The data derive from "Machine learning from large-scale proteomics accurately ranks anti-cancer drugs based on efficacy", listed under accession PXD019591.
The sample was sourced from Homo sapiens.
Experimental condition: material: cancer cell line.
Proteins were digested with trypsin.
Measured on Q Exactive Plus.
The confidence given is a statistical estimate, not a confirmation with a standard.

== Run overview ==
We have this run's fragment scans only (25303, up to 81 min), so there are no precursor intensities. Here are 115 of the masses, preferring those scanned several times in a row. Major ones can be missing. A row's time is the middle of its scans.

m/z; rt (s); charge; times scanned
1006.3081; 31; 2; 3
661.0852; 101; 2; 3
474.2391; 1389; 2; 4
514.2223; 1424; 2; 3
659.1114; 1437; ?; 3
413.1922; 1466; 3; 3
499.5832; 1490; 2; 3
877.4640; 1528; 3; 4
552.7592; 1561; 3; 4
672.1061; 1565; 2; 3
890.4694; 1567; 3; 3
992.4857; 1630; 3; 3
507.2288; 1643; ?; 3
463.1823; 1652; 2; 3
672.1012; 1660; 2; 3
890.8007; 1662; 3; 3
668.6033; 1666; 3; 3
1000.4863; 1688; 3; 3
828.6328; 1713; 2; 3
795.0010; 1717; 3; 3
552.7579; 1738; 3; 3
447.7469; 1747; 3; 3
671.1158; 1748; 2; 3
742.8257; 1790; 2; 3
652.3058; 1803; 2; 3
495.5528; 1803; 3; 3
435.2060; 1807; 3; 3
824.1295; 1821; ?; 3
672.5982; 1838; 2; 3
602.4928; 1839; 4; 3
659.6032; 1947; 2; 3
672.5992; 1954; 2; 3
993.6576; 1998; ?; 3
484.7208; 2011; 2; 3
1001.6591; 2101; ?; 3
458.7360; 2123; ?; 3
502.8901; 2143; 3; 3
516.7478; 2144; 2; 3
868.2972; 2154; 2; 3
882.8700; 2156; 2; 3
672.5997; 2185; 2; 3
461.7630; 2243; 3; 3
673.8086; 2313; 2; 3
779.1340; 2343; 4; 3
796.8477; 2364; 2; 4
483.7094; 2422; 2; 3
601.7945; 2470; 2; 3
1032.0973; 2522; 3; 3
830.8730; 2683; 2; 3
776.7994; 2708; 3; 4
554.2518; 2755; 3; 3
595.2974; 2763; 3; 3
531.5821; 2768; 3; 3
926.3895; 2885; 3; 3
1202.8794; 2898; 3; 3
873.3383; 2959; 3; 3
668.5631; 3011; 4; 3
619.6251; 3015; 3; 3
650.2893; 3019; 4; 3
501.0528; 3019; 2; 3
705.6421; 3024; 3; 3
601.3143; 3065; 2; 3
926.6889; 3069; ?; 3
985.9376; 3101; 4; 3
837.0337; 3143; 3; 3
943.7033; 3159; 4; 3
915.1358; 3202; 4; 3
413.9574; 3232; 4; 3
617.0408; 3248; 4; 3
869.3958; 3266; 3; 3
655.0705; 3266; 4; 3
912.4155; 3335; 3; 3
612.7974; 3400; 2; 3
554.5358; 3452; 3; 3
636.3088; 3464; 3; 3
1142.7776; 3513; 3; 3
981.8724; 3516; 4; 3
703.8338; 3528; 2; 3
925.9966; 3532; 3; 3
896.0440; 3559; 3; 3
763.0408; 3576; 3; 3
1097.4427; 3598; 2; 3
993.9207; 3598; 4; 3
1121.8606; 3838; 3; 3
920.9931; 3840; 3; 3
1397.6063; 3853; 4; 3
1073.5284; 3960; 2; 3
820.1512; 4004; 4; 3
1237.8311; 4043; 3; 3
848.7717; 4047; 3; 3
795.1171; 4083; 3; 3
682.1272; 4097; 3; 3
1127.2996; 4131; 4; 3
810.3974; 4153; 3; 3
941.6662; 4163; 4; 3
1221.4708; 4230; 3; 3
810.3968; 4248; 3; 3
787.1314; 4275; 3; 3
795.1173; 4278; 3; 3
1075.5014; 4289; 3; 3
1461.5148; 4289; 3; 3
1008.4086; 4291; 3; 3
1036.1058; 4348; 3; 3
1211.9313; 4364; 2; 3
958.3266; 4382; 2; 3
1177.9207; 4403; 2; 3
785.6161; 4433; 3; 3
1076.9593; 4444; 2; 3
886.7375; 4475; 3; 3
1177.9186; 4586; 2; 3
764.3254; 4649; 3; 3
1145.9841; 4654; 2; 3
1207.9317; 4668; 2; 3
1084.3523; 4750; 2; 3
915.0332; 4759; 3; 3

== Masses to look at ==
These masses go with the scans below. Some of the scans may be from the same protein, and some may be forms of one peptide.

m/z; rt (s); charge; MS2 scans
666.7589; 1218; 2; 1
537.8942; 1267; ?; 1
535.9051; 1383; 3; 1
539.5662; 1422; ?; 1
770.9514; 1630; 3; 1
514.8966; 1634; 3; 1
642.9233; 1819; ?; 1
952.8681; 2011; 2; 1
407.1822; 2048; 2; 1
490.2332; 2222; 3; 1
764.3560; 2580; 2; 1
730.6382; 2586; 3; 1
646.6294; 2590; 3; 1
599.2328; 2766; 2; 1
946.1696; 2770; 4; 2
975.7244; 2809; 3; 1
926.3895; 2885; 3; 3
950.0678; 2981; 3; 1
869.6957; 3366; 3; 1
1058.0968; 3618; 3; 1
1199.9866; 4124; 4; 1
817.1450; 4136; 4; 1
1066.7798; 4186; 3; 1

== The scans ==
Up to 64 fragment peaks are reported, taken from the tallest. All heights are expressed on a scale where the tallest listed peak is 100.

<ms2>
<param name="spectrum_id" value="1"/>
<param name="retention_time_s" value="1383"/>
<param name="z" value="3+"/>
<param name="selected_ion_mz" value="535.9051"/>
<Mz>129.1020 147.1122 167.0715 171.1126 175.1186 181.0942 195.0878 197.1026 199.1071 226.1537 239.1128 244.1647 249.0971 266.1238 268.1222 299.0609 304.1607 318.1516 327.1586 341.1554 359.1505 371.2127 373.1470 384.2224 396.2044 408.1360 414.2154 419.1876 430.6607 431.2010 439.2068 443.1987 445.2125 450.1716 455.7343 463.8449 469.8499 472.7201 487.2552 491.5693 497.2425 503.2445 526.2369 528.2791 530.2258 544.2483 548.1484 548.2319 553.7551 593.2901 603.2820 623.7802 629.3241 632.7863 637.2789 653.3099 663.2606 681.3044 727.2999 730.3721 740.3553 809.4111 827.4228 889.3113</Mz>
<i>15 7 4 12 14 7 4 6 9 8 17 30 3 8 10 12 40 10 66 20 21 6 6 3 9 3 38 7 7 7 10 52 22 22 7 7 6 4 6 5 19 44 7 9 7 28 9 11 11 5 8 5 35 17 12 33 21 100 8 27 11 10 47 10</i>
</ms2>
Annotation: 681.3044 b6 | 443.1987 b4 | 827.4228 y9-H3PO4 | 503.2445 parent-H3PO4³⁺ | 414.2154 y9-H3PO4²⁺ | 629.3241 y7-H3PO4 | 653.3099 a6 | 244.1647 y2 | 544.2483 b5 | 730.3721 y8-H3PO4 | 341.1554 b6²⁺ | 632.7863 b13-H3PO4²⁺ | 239.1128 int TH | 129.1020 y1-H2O | 171.1126 int PT-CO | 553.7551 b11-H2O²⁺ | 199.1071 int PT | 528.2791 y6-H3PO4 | 727.2999 y7 | 226.1537 y2-H2O | 431.2010 b8-H2O²⁺ | 147.1122 y1 | 526.2369 b5-H2O | 530.2258 parent-NH3³⁺ | 197.1026 b2-NH3 | 384.2224 y4-H3PO4
Best candidate: GRNDTHPTTGSAS(ph)PK (confidence 0.70); alternatively GRNDTHPTTGS(ph)ASPK (confidence 0.25)
The doubt is over which residue is modified.
From: Myeloid cell surface antigen CD33 (CD33, P20138)

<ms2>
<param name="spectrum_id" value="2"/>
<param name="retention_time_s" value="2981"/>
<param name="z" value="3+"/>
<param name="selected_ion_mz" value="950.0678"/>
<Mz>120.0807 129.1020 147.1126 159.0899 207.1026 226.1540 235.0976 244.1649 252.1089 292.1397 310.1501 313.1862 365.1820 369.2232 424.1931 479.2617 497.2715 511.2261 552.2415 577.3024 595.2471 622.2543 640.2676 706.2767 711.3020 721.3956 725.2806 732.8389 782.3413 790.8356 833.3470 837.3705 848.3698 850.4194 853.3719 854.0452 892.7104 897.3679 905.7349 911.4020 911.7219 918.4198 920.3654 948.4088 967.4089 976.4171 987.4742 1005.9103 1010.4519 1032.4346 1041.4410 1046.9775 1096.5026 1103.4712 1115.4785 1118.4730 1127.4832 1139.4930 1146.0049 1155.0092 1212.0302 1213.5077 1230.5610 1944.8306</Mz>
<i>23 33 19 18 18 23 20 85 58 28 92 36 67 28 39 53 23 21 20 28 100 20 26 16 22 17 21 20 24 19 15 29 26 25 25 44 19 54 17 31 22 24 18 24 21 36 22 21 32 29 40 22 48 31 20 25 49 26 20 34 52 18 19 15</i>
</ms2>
Annotation: 595.2471 y5 | 310.1501 b3 | 244.1649 y2 | 252.1089 int HN | 897.3679 b9 | 1127.4832 b20²⁺ | 424.1931 b4 | 313.1862 y3-H3PO4 | 976.4171 y16²⁺ | 129.1020 y1-H2O | 1010.4519 b10 | 1103.4712 y9 | 837.3705 y7 | 292.1397 b3-H2O | 640.2676 b6 | 1139.4930 b11 | 1118.4730 b20-H2O²⁺ | 948.4088 y8-H2O | 782.3413 b8 | 497.2715 y5-H3PO4 | 226.1540 y2-H2O | 120.0807 F immonium | 711.3020 b7 | 511.2261 b5 | 967.4089 y16-H2O²⁺ | 552.2415 y9²⁺ | 622.2543 b6-H2O | 892.7104 y23³⁺ | 147.1126 y1 | 790.8356 y13²⁺ | 706.2767 y6-H2O
Best candidate: TAHNSEAADLEESFNEHELEPSS(ph)PK (confidence 0.98)
From: a variant or close relative of PHD finger protein 6 (PHF6, Q8IWS0)

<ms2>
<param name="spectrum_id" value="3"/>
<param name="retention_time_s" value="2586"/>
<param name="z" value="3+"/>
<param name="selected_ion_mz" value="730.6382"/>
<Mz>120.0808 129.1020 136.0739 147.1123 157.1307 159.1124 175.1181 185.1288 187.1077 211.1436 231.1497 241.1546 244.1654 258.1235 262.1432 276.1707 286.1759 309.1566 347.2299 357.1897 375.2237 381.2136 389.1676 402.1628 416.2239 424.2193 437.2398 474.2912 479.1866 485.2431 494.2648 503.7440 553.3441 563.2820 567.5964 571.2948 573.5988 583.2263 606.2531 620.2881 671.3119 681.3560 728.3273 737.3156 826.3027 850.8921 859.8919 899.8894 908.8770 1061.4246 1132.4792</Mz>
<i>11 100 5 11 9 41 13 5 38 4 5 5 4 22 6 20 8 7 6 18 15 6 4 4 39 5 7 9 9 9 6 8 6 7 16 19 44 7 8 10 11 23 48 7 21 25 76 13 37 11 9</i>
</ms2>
Annotation: 728.3273 y8-H3PO4 | 159.1124 a2 | 416.2239 y4 | 187.1077 b2 | 826.3027 y8 | 175.1181 y1 | 1061.4246 y11-H3PO4 | 671.3119 y7-H3PO4 | 479.1866 y9²⁺ | 1132.4792 y12-H3PO4 | 485.2431 y5-H3PO4 | 286.1759 b3 | 583.2263 y5 | 389.1676 int SSVD | 402.1628 int DSAQ
Best candidate: SVVSSVDSAQASDMGGES(ph)PGSR (confidence 0.90)
From: Lipopolysaccharide-responsive and beige-like anchor protein (LRBA, P50851)

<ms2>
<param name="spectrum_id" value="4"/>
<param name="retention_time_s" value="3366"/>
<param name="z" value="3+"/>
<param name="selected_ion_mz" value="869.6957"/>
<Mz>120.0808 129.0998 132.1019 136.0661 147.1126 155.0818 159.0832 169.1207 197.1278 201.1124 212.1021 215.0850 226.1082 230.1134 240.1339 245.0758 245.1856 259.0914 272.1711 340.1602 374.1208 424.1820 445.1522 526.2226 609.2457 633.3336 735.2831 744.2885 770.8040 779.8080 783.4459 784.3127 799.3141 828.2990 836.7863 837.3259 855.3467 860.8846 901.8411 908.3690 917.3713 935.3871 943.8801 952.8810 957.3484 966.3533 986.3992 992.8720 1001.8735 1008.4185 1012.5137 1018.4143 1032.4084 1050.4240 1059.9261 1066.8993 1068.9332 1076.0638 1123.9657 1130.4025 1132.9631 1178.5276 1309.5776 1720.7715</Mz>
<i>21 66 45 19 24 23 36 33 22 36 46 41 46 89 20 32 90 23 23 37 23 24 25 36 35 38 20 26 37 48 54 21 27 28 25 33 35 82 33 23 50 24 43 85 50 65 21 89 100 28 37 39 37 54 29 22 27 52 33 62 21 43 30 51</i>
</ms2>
Annotation: 1001.8735 b17²⁺ | 245.1856 y2 | 230.1134 int TQ | 992.8720 b17-H2O²⁺ | 952.8810 b17-H3PO4²⁺ | 966.3533 b16²⁺ | 1130.4025 b9-H2O | 1050.4240 b9-H3PO4 | 957.3484 b16-H2O²⁺ | 917.3713 b16-H3PO4²⁺ | 779.8080 b13²⁺ | 212.1021 int PN | 132.1019 y1 | 1018.4143 b18-H3PO4²⁺ | 770.8040 b13-H2O²⁺ | 340.1602 int PNQ | 526.2226 int PNQAD | 609.2457 int PHMQD | 837.3259 b14²⁺ | 901.8411 b15²⁺ | 245.0758 int DE | 828.2990 b14-H2O²⁺ | 1068.9332 b19-H3PO4²⁺ | 744.2885 b12²⁺ | 935.3871 b8-H3PO4 | 374.1208 int DEE | 259.0914 int EE | 1132.9631 b20-H3PO4²⁺ | 240.1339 b2-H2O | 735.2831 b12-H2O²⁺
Best candidate: EKDS(ph)PHMQDPNQADEEAMTQII (confidence 0.99)
From: Nuclear transcription factor Y subunit alpha (NFYA, P23511)

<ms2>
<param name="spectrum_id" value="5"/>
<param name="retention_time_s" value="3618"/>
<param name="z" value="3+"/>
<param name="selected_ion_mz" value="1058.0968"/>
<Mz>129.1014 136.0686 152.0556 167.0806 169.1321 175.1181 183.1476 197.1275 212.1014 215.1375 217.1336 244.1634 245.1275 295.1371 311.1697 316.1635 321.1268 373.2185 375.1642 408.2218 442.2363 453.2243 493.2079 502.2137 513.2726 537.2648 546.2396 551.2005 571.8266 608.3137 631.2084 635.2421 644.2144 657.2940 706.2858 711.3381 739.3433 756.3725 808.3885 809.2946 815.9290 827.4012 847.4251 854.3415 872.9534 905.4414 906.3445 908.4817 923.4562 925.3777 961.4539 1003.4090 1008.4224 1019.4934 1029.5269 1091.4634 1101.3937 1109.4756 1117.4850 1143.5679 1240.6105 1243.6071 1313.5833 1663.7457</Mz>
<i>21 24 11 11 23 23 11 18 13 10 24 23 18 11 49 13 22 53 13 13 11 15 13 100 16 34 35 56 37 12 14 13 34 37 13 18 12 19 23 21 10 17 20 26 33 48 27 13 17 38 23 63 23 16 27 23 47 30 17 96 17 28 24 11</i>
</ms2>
Annotation: 502.2137 y9-H3PO4²⁺ | 1003.4090 y9-H3PO4 | 551.2005 y9²⁺ | 373.2185 y3 | 311.1697 int PVN | 1101.3937 y9 | 925.3777 b9 | 657.2940 y12-H3PO4²⁺ | 546.2396 b6-H3PO4 | 644.2144 b6 | 1109.4756 b11-H3PO4 | 854.3415 b8 | 1313.5833 y12-H3PO4 | 169.1321 int PV-CO | 175.1181 y1 | 1008.4224 b10-H2O | 321.1268 b4-H3PO4 | 756.3725 b8-H3PO4 | 197.1275 int PV | 827.4012 b9-H3PO4 | 513.2726 y5-H3PO4 | 408.2218 int PVNP | 212.1014 int NP | 706.2858 y12²⁺ | 1663.7457 b16-H3PO4 | 442.2363 y4-H3PO4
Best candidate: HGGS(ph)PQPLATT(ph)PLSQEPVNPPS(ph)EAS(ph)PTR (confidence 0.50); alternatively HGGS(ph)PQPLATTPLS(ph)QEPVNPPS(ph)EAS(ph)PTR (confidence 0.25); alternatively HGGS(ph)PQPLAT(ph)TPLSQEPVNPPS(ph)EAS(ph)PTR (confidence 0.10)
The doubt is over which residue is modified.
From: Serine/arginine repetitive matrix protein 2 (SRRM2, Q9UQ35)

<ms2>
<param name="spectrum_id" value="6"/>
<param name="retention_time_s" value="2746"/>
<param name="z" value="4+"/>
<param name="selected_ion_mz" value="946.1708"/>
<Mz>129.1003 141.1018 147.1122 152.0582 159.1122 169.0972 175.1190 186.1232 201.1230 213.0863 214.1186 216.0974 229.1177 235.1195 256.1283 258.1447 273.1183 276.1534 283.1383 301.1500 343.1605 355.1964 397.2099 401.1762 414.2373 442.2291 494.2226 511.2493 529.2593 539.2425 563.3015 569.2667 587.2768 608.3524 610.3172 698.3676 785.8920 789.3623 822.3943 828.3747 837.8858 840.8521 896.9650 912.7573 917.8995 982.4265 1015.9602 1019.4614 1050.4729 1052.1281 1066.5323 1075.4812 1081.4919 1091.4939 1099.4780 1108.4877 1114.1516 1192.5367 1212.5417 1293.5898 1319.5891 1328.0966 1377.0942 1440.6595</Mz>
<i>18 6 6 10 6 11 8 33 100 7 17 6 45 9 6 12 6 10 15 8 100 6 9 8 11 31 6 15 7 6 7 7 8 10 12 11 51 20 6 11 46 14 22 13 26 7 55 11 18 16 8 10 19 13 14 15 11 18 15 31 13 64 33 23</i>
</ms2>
Annotation: 201.1230 a2 | 343.1605 b3 | 1015.9602 y18²⁺ | 837.8858 y15²⁺ | 229.1177 b2 | 186.1232 int NV-CO | 442.2291 b4 | 1293.5898 y12 | 917.8995 y16²⁺ | 1440.6595 y13 | 789.3623 y14²⁺ | 129.1003 y1-H2O | 1192.5367 y11 | 1050.4729 y19-H3PO4²⁺ | 214.1186 int NV | 1052.1281 y28³⁺ | 283.1383 int NVS-H2O | 511.2493 b5-H2O | 1091.4939 y10 | 610.3172 b6-H2O | 258.1447 y2-H2O | 1114.1516 y30³⁺ | 276.1534 y2 | 235.1195 int PH | 401.1762 int GSQQ | 301.1500 int NVS | 529.2593 b5 | 563.3015 y5 | 213.0863 int PD | 147.1122 y1 | 216.0974 int SQ | 273.1183 int GSQ
Best candidate: DINVSVGSQQPDTKDS(ph)PVC(cam)PHFTTNGNENSSIEK (confidence 0.90); alternatively DINVSVGS(ph)QQPDTKDSPVC(cam)PHFTTNGNENSSIEK (confidence 0.05)
The doubt is over which residue is modified.
From: Lipopolysaccharide-responsive and beige-like anchor protein (LRBA, P50851)

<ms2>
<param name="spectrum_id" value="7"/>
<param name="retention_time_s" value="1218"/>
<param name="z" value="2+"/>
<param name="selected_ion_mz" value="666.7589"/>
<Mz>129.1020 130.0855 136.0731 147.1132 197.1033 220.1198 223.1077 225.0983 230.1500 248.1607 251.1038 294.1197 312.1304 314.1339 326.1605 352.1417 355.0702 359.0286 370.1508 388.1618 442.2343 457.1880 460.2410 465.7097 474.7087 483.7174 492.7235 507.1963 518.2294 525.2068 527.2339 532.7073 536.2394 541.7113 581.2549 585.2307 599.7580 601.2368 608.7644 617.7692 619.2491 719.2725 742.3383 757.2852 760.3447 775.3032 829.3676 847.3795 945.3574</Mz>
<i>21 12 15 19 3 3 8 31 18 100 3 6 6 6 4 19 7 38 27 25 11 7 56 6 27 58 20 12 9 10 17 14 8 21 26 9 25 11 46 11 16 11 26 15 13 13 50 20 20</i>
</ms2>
Annotation: 248.1607 y2 | 460.2410 y4 | 225.0983 int SH | 370.1508 b3-H2O | 388.1618 b3 | 129.1020 y1-H2O | 541.7113 y10²⁺ | 492.7235 y10-H3PO4²⁺ | 945.3574 y9 | 847.3795 y9-H3PO4 | 147.1132 y1 | 230.1500 y2-H2O | 619.2491 b6 | 532.7073 y10-H2O²⁺ | 760.3447 y8-H3PO4 | 775.3032 b8-H3PO4 | 130.0855 y1-NH3 | 442.2343 y4-H2O | 601.2368 b6-H2O | 617.7692 parent-H3PO4²⁺ | 585.2307 y11²⁺ | 536.2394 y11-H3PO4²⁺ | 223.1077 a2 | 457.1880 b4-H2O | 312.1304 int SHS | 314.1339 int PDT | 294.1197 int SHS-H2O | 251.1038 b2 | 197.1033 int SH-CO
Best candidate: YSHSGSSS(ph)PDTK (confidence 0.80); alternatively YSHSGSS(ph)SPDTK (confidence 0.15)
The doubt is over which residue is modified.
From: Serine/arginine repetitive matrix protein 2 (SRRM2, Q9UQ35)

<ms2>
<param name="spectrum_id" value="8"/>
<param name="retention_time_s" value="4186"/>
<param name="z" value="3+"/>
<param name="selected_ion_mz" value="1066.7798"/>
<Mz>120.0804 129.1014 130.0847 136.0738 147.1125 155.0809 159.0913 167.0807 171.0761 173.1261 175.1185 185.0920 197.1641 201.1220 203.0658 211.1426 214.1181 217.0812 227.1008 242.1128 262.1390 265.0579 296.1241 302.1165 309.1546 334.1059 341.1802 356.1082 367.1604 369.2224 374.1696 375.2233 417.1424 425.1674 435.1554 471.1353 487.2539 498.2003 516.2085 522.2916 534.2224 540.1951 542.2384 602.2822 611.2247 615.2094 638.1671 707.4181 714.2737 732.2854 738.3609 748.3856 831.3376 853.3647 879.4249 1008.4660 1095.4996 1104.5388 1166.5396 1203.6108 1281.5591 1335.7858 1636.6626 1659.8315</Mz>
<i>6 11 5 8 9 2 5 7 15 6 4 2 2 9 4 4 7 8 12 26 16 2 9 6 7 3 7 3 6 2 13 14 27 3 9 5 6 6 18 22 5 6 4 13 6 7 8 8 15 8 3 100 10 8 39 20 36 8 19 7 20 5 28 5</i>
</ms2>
Annotation: 748.3856 y6 | 879.4249 y7 | 1095.4996 y9 | 417.1424 b4-H2O | 522.2916 y4 | 1281.5591 y11 | 1008.4660 y8 | 1166.5396 y10 | 516.2085 b5-H2O | 262.1390 y2 | 375.2233 y3 | 374.1696 int PEF | 602.2822 int PEFLD | 227.1008 int PE | 129.1014 y1-H2O | 147.1125 y1 | 201.1220 int TV | 435.1554 b4 | 732.2854 b7-H2O | 217.0812 int SE | 853.3647 y15-H3PO4²⁺ | 638.1671 int PS(ph)EED | 167.0807 int SP-H2O | 120.0804 F immonium | 487.2539 int PEFL | 173.1261 int TV-CO | 534.2224 b5 | 130.0847 y1-NH3 | 203.0658 b2 | 334.1059 b3 | 185.0920 int SP | 265.0579 int PS(ph)
Best candidate: DSMTVSEVTASISSPS(ph)EEDASEMPEFLDK (confidence 0.35); alternatively DSMTVS(ph)EVTASISSPSEEDASEMPEFLDK (confidence 0.15); alternatively DSMTVSEVTASISS(ph)PSEEDASEMPEFLDK (confidence 0.15); alternatively DSMTVSEVT(ph)ASISSPSEEDASEMPEFLDK (confidence 0.10)
The doubt is over which residue is modified.
From: Lipopolysaccharide-responsive and beige-like anchor protein (LRBA, P50851), if the peptide is right

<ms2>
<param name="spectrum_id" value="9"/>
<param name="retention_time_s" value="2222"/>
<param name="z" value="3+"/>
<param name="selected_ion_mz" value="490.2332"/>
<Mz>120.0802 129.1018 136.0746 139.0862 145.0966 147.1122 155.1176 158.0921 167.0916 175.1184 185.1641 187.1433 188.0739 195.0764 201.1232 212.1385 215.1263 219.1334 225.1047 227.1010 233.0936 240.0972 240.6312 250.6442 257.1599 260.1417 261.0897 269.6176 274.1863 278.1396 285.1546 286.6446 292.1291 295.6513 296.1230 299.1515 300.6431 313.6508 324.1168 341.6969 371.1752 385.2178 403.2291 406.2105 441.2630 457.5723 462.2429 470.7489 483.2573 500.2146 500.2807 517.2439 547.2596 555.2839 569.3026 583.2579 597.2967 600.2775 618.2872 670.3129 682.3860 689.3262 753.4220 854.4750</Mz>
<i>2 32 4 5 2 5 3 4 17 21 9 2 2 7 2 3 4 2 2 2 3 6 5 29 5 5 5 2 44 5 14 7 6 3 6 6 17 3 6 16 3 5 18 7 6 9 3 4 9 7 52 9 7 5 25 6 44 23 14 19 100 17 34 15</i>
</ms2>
Annotation: 682.3860 y6-H3PO4 | 500.2807 y4 | 274.1863 y2 | 753.4220 y7-H3PO4 | 250.6442 y4²⁺ | 569.3026 y5-H3PO4 | 600.2775 b5-H2O | 175.1184 y1 | 403.2291 y3 | 689.3262 b6 | 300.6431 b5-H2O²⁺ | 341.6969 y6-H3PO4²⁺ | 854.4750 y8-H3PO4 | 618.2872 b5 | 285.1546 y5-H3PO4²⁺ | 483.2573 y4-NH3 | 517.2439 b4 | 457.5723 parent-H3PO4³⁺ | 500.2146 b4-NH3 | 261.0897 int ME | 385.2178 y3-H2O | 260.1417 b2 | 257.1599 y2-NH3 | 158.0921 y1-NH3 | 233.0936 int ME-CO | 371.1752 b3-H2O | 227.1010 int PE
Best candidate: KMEQTALS(ph)PEVR (confidence 0.99)
From: Protein lyl-1 (LYL1, P12980)

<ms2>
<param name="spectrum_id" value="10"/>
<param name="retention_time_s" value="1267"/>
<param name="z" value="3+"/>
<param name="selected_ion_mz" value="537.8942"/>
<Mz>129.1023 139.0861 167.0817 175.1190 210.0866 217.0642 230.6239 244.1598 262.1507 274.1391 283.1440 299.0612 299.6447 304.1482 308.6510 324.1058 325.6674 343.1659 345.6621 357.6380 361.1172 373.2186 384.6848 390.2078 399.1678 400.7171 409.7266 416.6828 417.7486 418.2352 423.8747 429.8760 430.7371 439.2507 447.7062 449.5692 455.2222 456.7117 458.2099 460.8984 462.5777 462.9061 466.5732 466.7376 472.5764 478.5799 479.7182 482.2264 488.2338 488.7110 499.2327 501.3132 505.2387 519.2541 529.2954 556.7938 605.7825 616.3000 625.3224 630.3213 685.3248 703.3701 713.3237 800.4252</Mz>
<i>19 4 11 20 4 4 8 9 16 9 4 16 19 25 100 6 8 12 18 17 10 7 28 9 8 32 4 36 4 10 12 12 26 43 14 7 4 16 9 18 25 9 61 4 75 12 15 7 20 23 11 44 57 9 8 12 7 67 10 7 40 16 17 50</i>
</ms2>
Annotation: 505.2387 parent-H3PO4³⁺ | 800.4252 y7 | 501.3132 y4 | 400.7171 y7²⁺ | 129.1023 y1-H2O | 357.6380 b6-H3PO4²⁺ | 703.3701 y6 | 556.7938 y10-H3PO4²⁺ | 167.0817 b2-H3PO4 | 625.3224 y11-H3PO4²⁺ | 274.1391 b5-H3PO4²⁺ | 230.6239 b4-H3PO4²⁺ | 605.7825 y10²⁺ | 482.2264 y12³⁺
Best candidate: S(ph)PHRSS(ph)PSDTRPK (confidence 0.90); alternatively S(ph)PHRS(ph)SPSDTRPK (confidence 0.10)
The doubt is over which residue is modified.
From: PHD finger protein 6 (PHF6, Q8IWS0)

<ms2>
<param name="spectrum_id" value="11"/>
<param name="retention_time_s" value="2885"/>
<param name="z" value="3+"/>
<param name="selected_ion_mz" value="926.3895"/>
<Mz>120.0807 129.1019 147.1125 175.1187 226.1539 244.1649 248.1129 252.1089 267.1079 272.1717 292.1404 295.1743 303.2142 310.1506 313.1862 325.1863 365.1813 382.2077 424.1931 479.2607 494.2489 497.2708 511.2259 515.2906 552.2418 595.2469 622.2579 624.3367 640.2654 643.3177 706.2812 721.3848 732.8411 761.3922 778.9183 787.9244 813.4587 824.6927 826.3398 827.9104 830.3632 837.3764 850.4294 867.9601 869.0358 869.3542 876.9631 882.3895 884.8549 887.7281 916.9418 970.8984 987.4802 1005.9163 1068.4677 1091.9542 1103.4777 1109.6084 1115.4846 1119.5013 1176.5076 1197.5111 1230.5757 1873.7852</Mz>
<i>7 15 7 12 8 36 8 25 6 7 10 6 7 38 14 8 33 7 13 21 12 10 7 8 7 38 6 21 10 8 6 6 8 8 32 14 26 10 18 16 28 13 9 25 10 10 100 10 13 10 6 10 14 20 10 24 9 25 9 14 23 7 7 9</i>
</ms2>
Annotation: 595.2469 y5 | 310.1506 b3 | 244.1649 y2 | 1091.9542 b19²⁺ | 826.3398 b8 | 129.1019 y1-H2O | 313.1862 y3-H3PO4 | 424.1931 b4 | 837.3764 y7 | 497.2708 y5-H3PO4 | 1068.4677 b10 | 970.8984 b17²⁺ | 292.1404 b3-H2O | 640.2654 b6 | 1103.4777 y9 | 226.1539 y2-H2O | 120.0807 F immonium | 147.1125 y1 | 511.2259 b5 | 1197.5111 b11 | 552.2418 y9²⁺ | 706.2812 y6-H2O | 622.2579 b6-H2O
Best candidate: TAHNSEADLEESFNEHELEPSS(ph)PK (confidence 0.98)
From: PHD finger protein 6 (PHF6, Q8IWS0)

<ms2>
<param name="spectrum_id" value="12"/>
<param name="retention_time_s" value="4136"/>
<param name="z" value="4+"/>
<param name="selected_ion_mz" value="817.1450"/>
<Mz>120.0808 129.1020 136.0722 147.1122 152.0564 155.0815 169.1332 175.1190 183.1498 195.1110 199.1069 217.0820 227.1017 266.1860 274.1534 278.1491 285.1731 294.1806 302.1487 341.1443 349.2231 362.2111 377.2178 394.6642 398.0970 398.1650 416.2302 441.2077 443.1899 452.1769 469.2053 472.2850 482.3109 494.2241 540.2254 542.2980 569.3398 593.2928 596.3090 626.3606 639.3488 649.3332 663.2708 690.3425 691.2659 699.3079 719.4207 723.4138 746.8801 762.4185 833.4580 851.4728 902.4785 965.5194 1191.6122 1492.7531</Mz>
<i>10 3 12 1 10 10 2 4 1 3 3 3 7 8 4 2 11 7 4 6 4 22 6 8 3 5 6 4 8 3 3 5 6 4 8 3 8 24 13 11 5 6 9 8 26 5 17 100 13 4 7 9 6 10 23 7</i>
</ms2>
Annotation: 723.4138 y7 | 691.2659 b6 | 593.2928 b6-H3PO4 | 1191.6122 y12 | 362.2111 y7²⁺ | 746.8801 y15²⁺ | 596.3090 y12²⁺ | 285.1731 y5²⁺ | 626.3606 y6 | 965.5194 y10 | 120.0808 F immonium | 155.0815 int PG | 663.2708 a6 | 851.4728 y9 | 690.3425 b7-H3PO4 | 569.3398 y5 | 294.1806 int PPV | 227.1017 int PE | 833.4580 y9-H2O | 1492.7531 y15 | 341.1443 int PEN | 649.3332 int PPPPPY | 398.1650 int PENG | 472.2850 y4 | 639.3488 int PPPYLA | 302.1487 int PGF | 175.1190 y1 | 494.2241 b5-H3PO4 | 542.2980 int PPYLA | 469.2053 int PENGA | 199.1069 int PE-CO | 398.0970 b3 | 195.1110 int PP | 217.0820 b2
Best candidate: SET(ph)PPVPPPPPYLASYPGFPENGAPGPPISR (confidence 0.80); alternatively S(ph)ETPPVPPPPPYLASYPGFPENGAPGPPISR (confidence 0.05)
The doubt is over which residue is modified.
From: Protein PRRC2A (PRRC2A, P48634)

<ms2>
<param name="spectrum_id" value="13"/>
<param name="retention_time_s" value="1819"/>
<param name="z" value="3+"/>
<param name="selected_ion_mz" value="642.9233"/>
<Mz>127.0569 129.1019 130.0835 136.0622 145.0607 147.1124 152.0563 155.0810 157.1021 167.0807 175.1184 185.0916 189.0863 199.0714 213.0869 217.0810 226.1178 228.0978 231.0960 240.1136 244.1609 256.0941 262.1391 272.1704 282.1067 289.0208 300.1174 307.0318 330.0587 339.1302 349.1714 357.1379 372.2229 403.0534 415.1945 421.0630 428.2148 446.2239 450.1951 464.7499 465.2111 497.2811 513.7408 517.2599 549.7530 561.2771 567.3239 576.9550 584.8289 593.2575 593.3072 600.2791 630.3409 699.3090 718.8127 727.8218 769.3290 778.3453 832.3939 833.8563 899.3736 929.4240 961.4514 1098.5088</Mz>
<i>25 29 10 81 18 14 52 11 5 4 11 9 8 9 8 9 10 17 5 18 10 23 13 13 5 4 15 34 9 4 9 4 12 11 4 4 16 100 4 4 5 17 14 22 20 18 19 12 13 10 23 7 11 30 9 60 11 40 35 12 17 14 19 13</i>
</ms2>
Annotation: 446.2239 y4 | 727.8218 y14-H3PO4²⁺ | 778.3453 y15-H3PO4²⁺ | 832.3939 y8 | 699.3090 y13-H3PO4²⁺ | 129.1019 y1-H2O | 256.0941 b3-H2O | 517.2599 y5 | 549.7530 y10²⁺ | 961.4514 y9 | 145.0607 b2 | 428.2148 y4-H2O | 300.1174 int PSD | 147.1124 y1 | 1098.5088 y10 | 262.1391 y2 | 630.3409 y6 | 349.1714 y3 | 185.0916 int PS | 199.0714 int SE-H2O | 217.0810 int SE | 213.0869 int ET-H2O | 189.0863 int SE-CO | 600.2791 y11²⁺ | 231.0960 int ET | 282.1067 int PSD-H2O | 167.0807 int PS-H2O | 357.1379 b4-H2O
Best candidate: GSETGS(ph)ETHESDLAPSDK (confidence 0.98)
From: Protein PRRC2A (PRRC2A, P48634)

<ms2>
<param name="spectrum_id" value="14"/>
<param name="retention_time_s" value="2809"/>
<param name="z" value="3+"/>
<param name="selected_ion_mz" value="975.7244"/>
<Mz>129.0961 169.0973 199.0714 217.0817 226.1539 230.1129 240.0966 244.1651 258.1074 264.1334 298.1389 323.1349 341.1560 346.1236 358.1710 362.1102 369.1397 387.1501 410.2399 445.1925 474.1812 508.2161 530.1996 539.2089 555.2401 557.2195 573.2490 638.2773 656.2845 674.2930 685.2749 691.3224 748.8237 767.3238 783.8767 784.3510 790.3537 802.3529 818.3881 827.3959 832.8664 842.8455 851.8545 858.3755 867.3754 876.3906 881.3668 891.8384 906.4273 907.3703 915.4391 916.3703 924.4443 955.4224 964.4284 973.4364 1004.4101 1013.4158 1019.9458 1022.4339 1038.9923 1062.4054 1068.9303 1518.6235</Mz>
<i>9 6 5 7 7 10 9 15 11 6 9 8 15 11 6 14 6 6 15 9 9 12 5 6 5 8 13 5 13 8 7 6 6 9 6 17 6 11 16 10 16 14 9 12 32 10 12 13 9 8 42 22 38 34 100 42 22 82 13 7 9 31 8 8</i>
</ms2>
Annotation: 1013.4158 y20-H3PO4²⁺ | 1062.4054 y20²⁺ | 916.3703 y18-H3PO4²⁺ | 784.3510 b7-H2O | 832.8664 y17-H3PO4²⁺ | 410.2399 y4-H3PO4 | 244.1651 y2 | 362.1102 int PPS(ph) | 573.2490 b5 | 656.2845 b6-H2O | 508.2161 y4 | 346.1236 int SEE | 802.3529 b7 | 298.1389 b3-H2O | 445.1925 b4 | 474.1812 int SEEQ | 674.2930 b6 | 226.1539 y2-H2O | 790.3537 y7-H3PO4 | 358.1710 int QTQ | 748.8237 y15-H3PO4²⁺ | 369.1397 int EEQ-H2O | 169.0973 b2-H2O | 387.1501 int EEQ | 530.1996 int PPS(ph)PA | 555.2401 b5-H2O
Best candidate: VSEEQTQPPS(ph)PAGAGMSTAMGRS(ph)PS(ph)PK (confidence 0.75); alternatively VSEEQTQPPS(ph)PAGAGMS(ph)TAMGRSPS(ph)PK (confidence 0.05)
The doubt is over which residue is modified.
From: Gamma-interferon-inducible protein 16 (IFI16, Q16666)

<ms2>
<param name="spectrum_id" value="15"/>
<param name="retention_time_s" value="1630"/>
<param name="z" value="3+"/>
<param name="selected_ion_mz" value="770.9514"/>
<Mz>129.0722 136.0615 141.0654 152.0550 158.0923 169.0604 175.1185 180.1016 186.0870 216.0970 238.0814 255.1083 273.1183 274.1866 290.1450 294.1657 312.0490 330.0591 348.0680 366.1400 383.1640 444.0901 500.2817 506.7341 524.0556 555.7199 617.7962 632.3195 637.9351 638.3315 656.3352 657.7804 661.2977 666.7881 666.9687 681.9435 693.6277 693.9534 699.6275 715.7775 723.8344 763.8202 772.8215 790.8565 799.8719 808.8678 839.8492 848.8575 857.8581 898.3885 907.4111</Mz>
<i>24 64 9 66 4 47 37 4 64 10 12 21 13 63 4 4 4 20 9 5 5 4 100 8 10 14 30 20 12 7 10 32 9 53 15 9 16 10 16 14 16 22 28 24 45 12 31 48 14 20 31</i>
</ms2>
Annotation: 500.2817 y4 | 186.0870 b2 | 274.1866 y2 | 666.7881 y11-H3PO4²⁺ | 169.0604 b2-NH3 | 175.1185 y1 | 772.8215 y13-H3PO4²⁺ | 255.1083 b3-H2O | 715.7775 y11²⁺ | 273.1183 b3 | 656.3352 y6-H3PO4 | 383.1640 b4-H2O | 158.0923 a2
Best candidate: GQSQTS(ph)PDHRS(ph)DTSS(ph)PEVR (confidence 0.35); alternatively GQSQTS(ph)PDHRSDT(ph)SS(ph)PEVR (confidence 0.25); alternatively GQSQTS(ph)PDHRS(ph)DTS(ph)SPEVR (confidence 0.10); alternatively GQSQTS(ph)PDHRSDT(ph)S(ph)SPEVR (confidence 0.05)
The doubt is over which residue is modified.
From: Serine/arginine repetitive matrix protein 2 (SRRM2, Q9UQ35), if the peptide is right

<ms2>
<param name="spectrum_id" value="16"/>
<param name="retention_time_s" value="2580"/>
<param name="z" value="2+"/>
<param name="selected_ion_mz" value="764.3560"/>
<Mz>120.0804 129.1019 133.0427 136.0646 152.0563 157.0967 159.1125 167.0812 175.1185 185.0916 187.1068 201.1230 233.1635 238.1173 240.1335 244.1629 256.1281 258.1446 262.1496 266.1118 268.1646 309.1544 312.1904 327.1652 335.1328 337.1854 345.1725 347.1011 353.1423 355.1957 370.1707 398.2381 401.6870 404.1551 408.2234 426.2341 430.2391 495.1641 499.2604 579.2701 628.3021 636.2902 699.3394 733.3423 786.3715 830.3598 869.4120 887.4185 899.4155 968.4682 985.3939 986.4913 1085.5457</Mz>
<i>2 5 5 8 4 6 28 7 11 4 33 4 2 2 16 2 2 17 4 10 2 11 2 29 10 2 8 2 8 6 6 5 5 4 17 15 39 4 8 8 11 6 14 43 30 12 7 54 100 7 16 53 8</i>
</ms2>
Annotation: 887.4185 y9-H3PO4 | 986.4913 y10-H3PO4 | 430.2391 y4 | 187.1068 b2 | 786.3715 y8-H3PO4 | 327.1652 b4-H2O | 159.1125 a2 | 258.1446 b3 | 985.3939 y9 | 240.1335 b3-H2O | 426.2341 b5-H2O | 699.3394 y7-H3PO4 | 628.3021 y6-H3PO4 | 175.1185 y1 | 345.1725 b4 | 1085.5457 y11-H3PO4 | 499.2604 y5-H3PO4 | 262.1496 y2 | 201.1230 int VT | 256.1281 int PAS | 238.1173 int PAS-H2O
Best candidate: SVASVVTSAES(ph)PASR (confidence 0.99)
From: Transcriptional repressor p66-alpha (GATAD2A, Q86YP4)

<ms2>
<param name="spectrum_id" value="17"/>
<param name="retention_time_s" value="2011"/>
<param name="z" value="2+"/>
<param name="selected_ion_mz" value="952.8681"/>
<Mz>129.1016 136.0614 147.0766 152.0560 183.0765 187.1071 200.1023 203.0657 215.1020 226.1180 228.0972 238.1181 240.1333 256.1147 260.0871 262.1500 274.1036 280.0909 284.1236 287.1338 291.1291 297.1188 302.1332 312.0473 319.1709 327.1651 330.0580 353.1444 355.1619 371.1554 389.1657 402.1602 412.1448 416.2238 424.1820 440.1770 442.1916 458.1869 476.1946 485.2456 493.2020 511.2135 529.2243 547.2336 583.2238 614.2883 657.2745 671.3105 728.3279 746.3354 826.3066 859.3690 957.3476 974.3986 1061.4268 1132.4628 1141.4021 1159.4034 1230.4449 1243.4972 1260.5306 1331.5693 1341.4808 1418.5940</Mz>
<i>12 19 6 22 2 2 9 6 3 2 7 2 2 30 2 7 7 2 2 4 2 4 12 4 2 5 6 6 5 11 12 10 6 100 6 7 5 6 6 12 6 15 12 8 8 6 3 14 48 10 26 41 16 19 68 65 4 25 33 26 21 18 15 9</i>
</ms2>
Compared with scan 3, the neutral mass is about 285.17 Da lighter. Recurring here: that scan's y4, y5 and y8.
Annotation: 416.2238 y4 | 1061.4268 b11-H2O | 1132.4628 y12-H3PO4 | 859.3690 y9-H3PO4 | 1230.4449 y12 | 826.3066 y8 | 1159.4034 y11 | 1260.5306 y13-H3PO4 | 974.3986 y10-H3PO4 | 1331.5693 y14-H3PO4 | 957.3476 y9 | 1341.4808 y13-NH3 | 671.3105 y7-H3PO4 | 302.1332 int SVD | 389.1657 b4 | 529.2243 b6-H2O | 485.2456 y5-H3PO4 | 371.1554 b4-H2O | 746.3354 b8 | 402.1602 int DSAQ | 200.1023 int AQ | 1418.5940 y15-H3PO4 | 583.2238 y5 | 547.2336 b6 | 262.1500 y2 | 274.1036 int DSA | 458.1869 b5-H2O | 147.0766 a2 | 614.2883 y6-H3PO4 | 476.1946 b5 | 203.0657 int DS | 287.1338 int SAQ | 1141.4021 y11-H2O | 215.1020 int VD | 284.1236 int SVD-H2O | 187.1071 int SV | 319.1709 y3
Best candidate: SSVDSAQASDMGGES(ph)PGSR (confidence 0.99)
From: Lipopolysaccharide-responsive and beige-like anchor protein (LRBA, P50851)

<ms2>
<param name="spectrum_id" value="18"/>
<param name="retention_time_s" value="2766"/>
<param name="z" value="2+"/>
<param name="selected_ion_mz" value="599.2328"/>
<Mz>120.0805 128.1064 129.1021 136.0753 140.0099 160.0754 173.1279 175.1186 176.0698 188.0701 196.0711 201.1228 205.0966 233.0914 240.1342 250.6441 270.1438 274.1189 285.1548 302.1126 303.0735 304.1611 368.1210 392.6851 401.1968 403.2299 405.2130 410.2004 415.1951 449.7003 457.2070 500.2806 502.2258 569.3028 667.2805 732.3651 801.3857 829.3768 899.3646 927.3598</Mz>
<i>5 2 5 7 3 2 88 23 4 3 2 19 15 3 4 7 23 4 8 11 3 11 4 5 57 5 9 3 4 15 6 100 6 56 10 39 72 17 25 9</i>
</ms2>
Annotation: 500.2806 y4 | 173.1279 a2 | 569.3028 y5-H3PO4 | 732.3651 y6-H3PO4 | 899.3646 y7-H3PO4 | 175.1186 y1 | 270.1438 b3-H3PO4 | 201.1228 b2 | 304.1611 y2 | 667.2805 y5 | 285.1548 y5-H3PO4²⁺ | 250.6441 y4²⁺ | 136.0753 Y immonium | 403.2299 y3 | 368.1210 b3
Best candidate: SLS(ph)YS(ph)PVER (confidence 0.98)
From: Serine/arginine repetitive matrix protein 2 (SRRM2, Q9UQ35)

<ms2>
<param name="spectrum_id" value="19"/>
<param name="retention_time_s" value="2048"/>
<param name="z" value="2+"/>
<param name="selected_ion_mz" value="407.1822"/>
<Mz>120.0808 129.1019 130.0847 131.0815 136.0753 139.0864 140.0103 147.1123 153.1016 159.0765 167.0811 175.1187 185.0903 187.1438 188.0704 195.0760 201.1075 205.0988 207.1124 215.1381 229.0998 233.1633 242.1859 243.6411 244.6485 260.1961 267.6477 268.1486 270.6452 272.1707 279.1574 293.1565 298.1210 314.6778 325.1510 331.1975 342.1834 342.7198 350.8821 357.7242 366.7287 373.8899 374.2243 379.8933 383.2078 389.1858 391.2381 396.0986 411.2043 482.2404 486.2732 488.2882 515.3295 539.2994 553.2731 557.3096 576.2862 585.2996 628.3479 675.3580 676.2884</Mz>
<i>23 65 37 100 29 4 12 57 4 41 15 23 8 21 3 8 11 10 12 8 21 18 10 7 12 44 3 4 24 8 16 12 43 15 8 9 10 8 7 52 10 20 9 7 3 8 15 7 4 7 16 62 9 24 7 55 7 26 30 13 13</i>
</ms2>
Annotation: 131.0815 a2 | 129.1019 y1-H2O | 488.2882 y4 | 147.1123 y1 | 557.3096 y5-H3PO4 | 260.1961 y2 | 159.0765 b2 | 130.0847 y1-NH3 | 628.3479 y6-H3PO4 | 229.0998 int PM | 279.1574 y5-H3PO4²⁺ | 314.6778 y6-H3PO4²⁺ | 391.2381 y3 | 244.6485 y4²⁺ | 342.1834 int PML | 242.1859 y2-H2O | 325.1510 b4-H3PO4 | 396.0986 int S(ph)PM
Best candidate: SAS(ph)PMLK (confidence 0.99)
From: Serine/arginine repetitive matrix protein 2 (SRRM2, Q9UQ35)

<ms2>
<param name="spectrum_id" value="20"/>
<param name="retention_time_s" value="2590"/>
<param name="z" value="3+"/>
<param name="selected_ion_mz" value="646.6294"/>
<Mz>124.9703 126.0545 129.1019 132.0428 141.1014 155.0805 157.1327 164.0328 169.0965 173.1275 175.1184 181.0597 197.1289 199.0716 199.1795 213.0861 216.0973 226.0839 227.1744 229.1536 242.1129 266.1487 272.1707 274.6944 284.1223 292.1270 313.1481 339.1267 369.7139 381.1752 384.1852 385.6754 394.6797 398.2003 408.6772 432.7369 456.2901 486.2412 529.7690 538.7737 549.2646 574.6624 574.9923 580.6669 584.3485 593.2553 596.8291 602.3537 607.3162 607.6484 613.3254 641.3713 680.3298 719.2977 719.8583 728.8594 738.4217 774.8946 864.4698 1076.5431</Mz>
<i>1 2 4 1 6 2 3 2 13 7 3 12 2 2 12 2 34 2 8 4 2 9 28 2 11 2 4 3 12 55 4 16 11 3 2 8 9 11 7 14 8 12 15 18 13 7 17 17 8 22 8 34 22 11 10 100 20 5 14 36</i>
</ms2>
Annotation: 728.8594 y16-H3PO4²⁺ | 381.1752 int PPAD | 1076.5431 y12-H3PO4 | 216.0973 b2 | 641.3713 y7 | 680.3298 y15-H3PO4²⁺ | 738.4217 y8 | 538.7737 y12-H3PO4²⁺ | 864.4698 y10-H3PO4 | 584.3485 y6 | 169.0965 int PA | 369.7139 y8²⁺ | 284.1223 int PAD | 266.1487 int PAP | 456.2901 y4 | 432.7369 y10-H3PO4²⁺ | 549.2646 int PAPPAD | 593.2553 int PPADPD | 141.1014 int PA-CO | 384.1852 b4 | 229.1536 y2 | 313.1481 b3 | 199.0716 b2-NH3 | 155.0805 int PG | 213.0861 int DP
Best candidate: SQPAPPADPDGS(ph)PGGAARPI (confidence 0.99)
From: Protein lyl-1 (LYL1, P12980)

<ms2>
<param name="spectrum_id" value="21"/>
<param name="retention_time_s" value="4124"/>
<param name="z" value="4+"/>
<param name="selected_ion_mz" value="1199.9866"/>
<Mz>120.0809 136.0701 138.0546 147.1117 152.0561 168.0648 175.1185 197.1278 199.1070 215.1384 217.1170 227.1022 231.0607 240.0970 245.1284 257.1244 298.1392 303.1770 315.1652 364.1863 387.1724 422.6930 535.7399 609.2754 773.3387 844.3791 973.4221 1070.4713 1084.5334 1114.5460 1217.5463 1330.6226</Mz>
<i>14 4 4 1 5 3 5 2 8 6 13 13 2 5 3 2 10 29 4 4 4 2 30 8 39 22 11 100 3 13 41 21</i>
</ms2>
Annotation: 1070.4713 y9 | 1217.5463 y10 | 773.3387 y6 | 535.7399 y9²⁺ | 303.1770 y2 | 844.3791 y7 | 1330.6226 y11 | 120.0809 F immonium | 227.1022 int PE | 973.4221 y8 | 298.1392 int PEA | 609.2754 y10²⁺ | 199.1070 int PE-CO | 175.1185 y1 | 387.1724 y6²⁺ | 245.1284 int FP | 422.6930 y7²⁺ | 257.1244 int QQ | 231.0607 b2
Best candidate: DDEC(cam)ES(ph)DAENEQNHDPNVEEFLQQQDTAVIFPEAPEEDQR (confidence 0.40); alternatively DDEC(cam)ESDAENEQNHDPNVEEFLQQQDT(ph)AVIFPEAPEEDQR (confidence 0.20)
The doubt is over which residue is modified.
From: Zinc finger E-box-binding homeobox 1 (ZEB1, P37275), if the peptide is right

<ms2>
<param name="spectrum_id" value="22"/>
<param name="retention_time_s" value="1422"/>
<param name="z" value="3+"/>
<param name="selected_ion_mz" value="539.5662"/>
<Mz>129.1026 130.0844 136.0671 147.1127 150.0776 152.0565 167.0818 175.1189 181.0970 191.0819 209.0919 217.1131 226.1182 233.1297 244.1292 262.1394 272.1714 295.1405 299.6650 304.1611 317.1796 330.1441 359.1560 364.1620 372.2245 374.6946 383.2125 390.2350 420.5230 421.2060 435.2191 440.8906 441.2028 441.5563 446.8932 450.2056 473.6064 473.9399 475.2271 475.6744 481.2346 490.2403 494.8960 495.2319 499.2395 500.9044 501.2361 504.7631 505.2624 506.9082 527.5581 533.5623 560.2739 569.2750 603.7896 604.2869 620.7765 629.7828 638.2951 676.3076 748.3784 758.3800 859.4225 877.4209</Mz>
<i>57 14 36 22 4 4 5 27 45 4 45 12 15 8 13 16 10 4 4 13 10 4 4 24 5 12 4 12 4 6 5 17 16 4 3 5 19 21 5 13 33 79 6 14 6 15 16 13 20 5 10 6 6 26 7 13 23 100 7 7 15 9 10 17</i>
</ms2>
Annotation: 129.1026 y1-H2O | 209.0919 b2-NH3 | 569.2750 y9²⁺ | 147.1127 y1 | 505.2624 y4 | 877.4209 y7 | 262.1394 y2 | 226.1182 b2 | 748.3784 y6 | 130.0844 y1-NH3 | 244.1292 y2-H2O | 390.2350 y3 | 374.6946 y6²⁺ | 859.4225 y7-H2O | 317.1796 y5²⁺ | 603.7896 y10-H3PO4²⁺ | 560.2739 y9-H2O²⁺ | 533.5623 parent-H2O³⁺ | 372.2245 y3-H2O | 506.9082 parent-H3PO4³⁺ | 359.1560 int DKD | 295.1405 b3-H2O
Best candidate: QPSS(ph)PYEDKDKDK (confidence 0.95); alternatively QPS(ph)SPYEDKDKDK (confidence 0.05)
The doubt is over which residue is modified.
From: Serine/arginine repetitive matrix protein 2 (SRRM2, Q9UQ35)

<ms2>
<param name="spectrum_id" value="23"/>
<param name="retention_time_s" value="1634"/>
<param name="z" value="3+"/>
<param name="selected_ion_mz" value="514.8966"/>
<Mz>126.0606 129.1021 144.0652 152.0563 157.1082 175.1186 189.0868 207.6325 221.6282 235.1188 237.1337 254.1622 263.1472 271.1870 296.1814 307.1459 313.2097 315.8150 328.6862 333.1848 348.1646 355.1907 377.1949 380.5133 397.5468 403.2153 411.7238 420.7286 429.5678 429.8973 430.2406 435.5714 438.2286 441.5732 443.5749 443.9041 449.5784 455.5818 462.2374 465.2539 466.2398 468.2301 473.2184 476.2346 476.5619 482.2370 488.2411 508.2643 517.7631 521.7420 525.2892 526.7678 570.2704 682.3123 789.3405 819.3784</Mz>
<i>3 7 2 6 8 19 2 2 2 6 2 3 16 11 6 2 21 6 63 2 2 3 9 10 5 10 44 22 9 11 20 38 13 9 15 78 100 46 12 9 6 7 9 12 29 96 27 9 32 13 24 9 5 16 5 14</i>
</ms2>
Annotation: 482.2370 parent-H3PO4³⁺ | 328.6862 y5²⁺ | 411.7238 y7-H3PO4²⁺ | 525.2892 b4-H3PO4 | 313.2097 b2 | 175.1186 y1 | 263.1472 b4-H3PO4²⁺ | 403.2153 y3 | 157.1082 b2²⁺ | 296.1814 b2-NH3 | 570.2704 b9-H3PO4²⁺ | 789.3405 b6-H3PO4 | 221.6282 b3²⁺
Best candidate: RRET(ph)PS(ph)PRPMR (confidence 0.99)
From: Serine/arginine repetitive matrix protein 2 (SRRM2, Q9UQ35)

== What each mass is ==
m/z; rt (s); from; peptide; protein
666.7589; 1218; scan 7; YSHSGSSS(ph)PDTK (site uncertain); SRRM2
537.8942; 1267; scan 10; S(ph)PHRSS(ph)PSDTRPK (site uncertain); PHF6
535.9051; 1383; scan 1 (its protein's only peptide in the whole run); GRNDTHPTTGSAS(ph)PK (site uncertain); CD33 (rests on one peptide)
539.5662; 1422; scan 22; QPSS(ph)PYEDKDKDK (site uncertain); SRRM2
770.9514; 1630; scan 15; GQSQTS(ph)PDHRS(ph)DTSS(ph)PEVR (only a guess); SRRM2, if the peptide is right
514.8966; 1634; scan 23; RRET(ph)PS(ph)PRPMR; SRRM2
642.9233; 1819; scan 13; GSETGS(ph)ETHESDLAPSDK; PRRC2A
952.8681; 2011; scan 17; SSVDSAQASDMGGES(ph)PGSR; LRBA
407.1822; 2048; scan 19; SAS(ph)PMLK; SRRM2
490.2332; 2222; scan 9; KMEQTALS(ph)PEVR; LYL1
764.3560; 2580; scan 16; SVASVVTSAES(ph)PASR; GATAD2A
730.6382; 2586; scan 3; SVVSSVDSAQASDMGGES(ph)PGSR; LRBA
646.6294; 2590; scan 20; SQPAPPADPDGS(ph)PGGAARPI; LYL1
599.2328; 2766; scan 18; SLS(ph)YS(ph)PVER; SRRM2
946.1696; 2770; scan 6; DINVSVGSQQPDTKDS(ph)PVC(cam)PHFTTNGNENSSIEK (site uncertain); LRBA
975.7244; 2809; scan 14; VSEEQTQPPS(ph)PAGAGMSTAMGRS(ph)PS(ph)PK (site uncertain); IFI16
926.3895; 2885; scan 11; TAHNSEADLEESFNEHELEPSS(ph)PK; PHF6
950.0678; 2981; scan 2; TAHNSEAADLEESFNEHELEPSS(ph)PK; a variant or close relative of PHF6
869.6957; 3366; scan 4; EKDS(ph)PHMQDPNQADEEAMTQII; NFYA
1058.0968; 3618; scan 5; HGGS(ph)PQPLATT(ph)PLSQEPVNPPS(ph)EAS(ph)PTR (site uncertain); SRRM2
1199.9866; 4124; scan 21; DDEC(cam)ES(ph)DAENEQNHDPNVEEFLQQQDTAVIFPEAPEEDQR (only a guess); ZEB1, if the peptide is right
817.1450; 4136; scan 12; SET(ph)PPVPPPPPYLASYPGFPENGAPGPPISR (site uncertain); PRRC2A
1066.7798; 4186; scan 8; DSMTVSEVTASISSPS(ph)EEDASEMPEFLDK (only a guess); LRBA, if the peptide is right

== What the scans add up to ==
- Scans 2, 10 and 11: 3 peptides of PHD finger protein 6 (PHF6, Q8IWS0) or of its close relatives.
- Scans 3, 6 and 17: 3 peptides of Lipopolysaccharide-responsive and beige-like anchor protein (LRBA, P50851). These scans cover residues 964-997 and 1750-1771 of its 2863 residues. Scan 8 may belong here too.
- Scans 5, 7, 18, 19, 22 and 23: 6 peptides of Serine/arginine repetitive matrix protein 2 (SRRM2, Q9UQ35). These scans cover residues 330-342, 374-401, 967-978, 1122-1128, 2690-2698 and 2735-2745 of its 2752 residues. Scan 15 may belong here too.
- Scans 9 and 20: 2 peptides of Protein lyl-1 (LYL1, P12980). These scans cover residues 249-280 of its 280 residues.
- Scans 12 and 13: 2 peptides of Protein PRRC2A (PRRC2A, P48634). These scans cover residues 823-853 and 1105-1122 of its 2157 residues.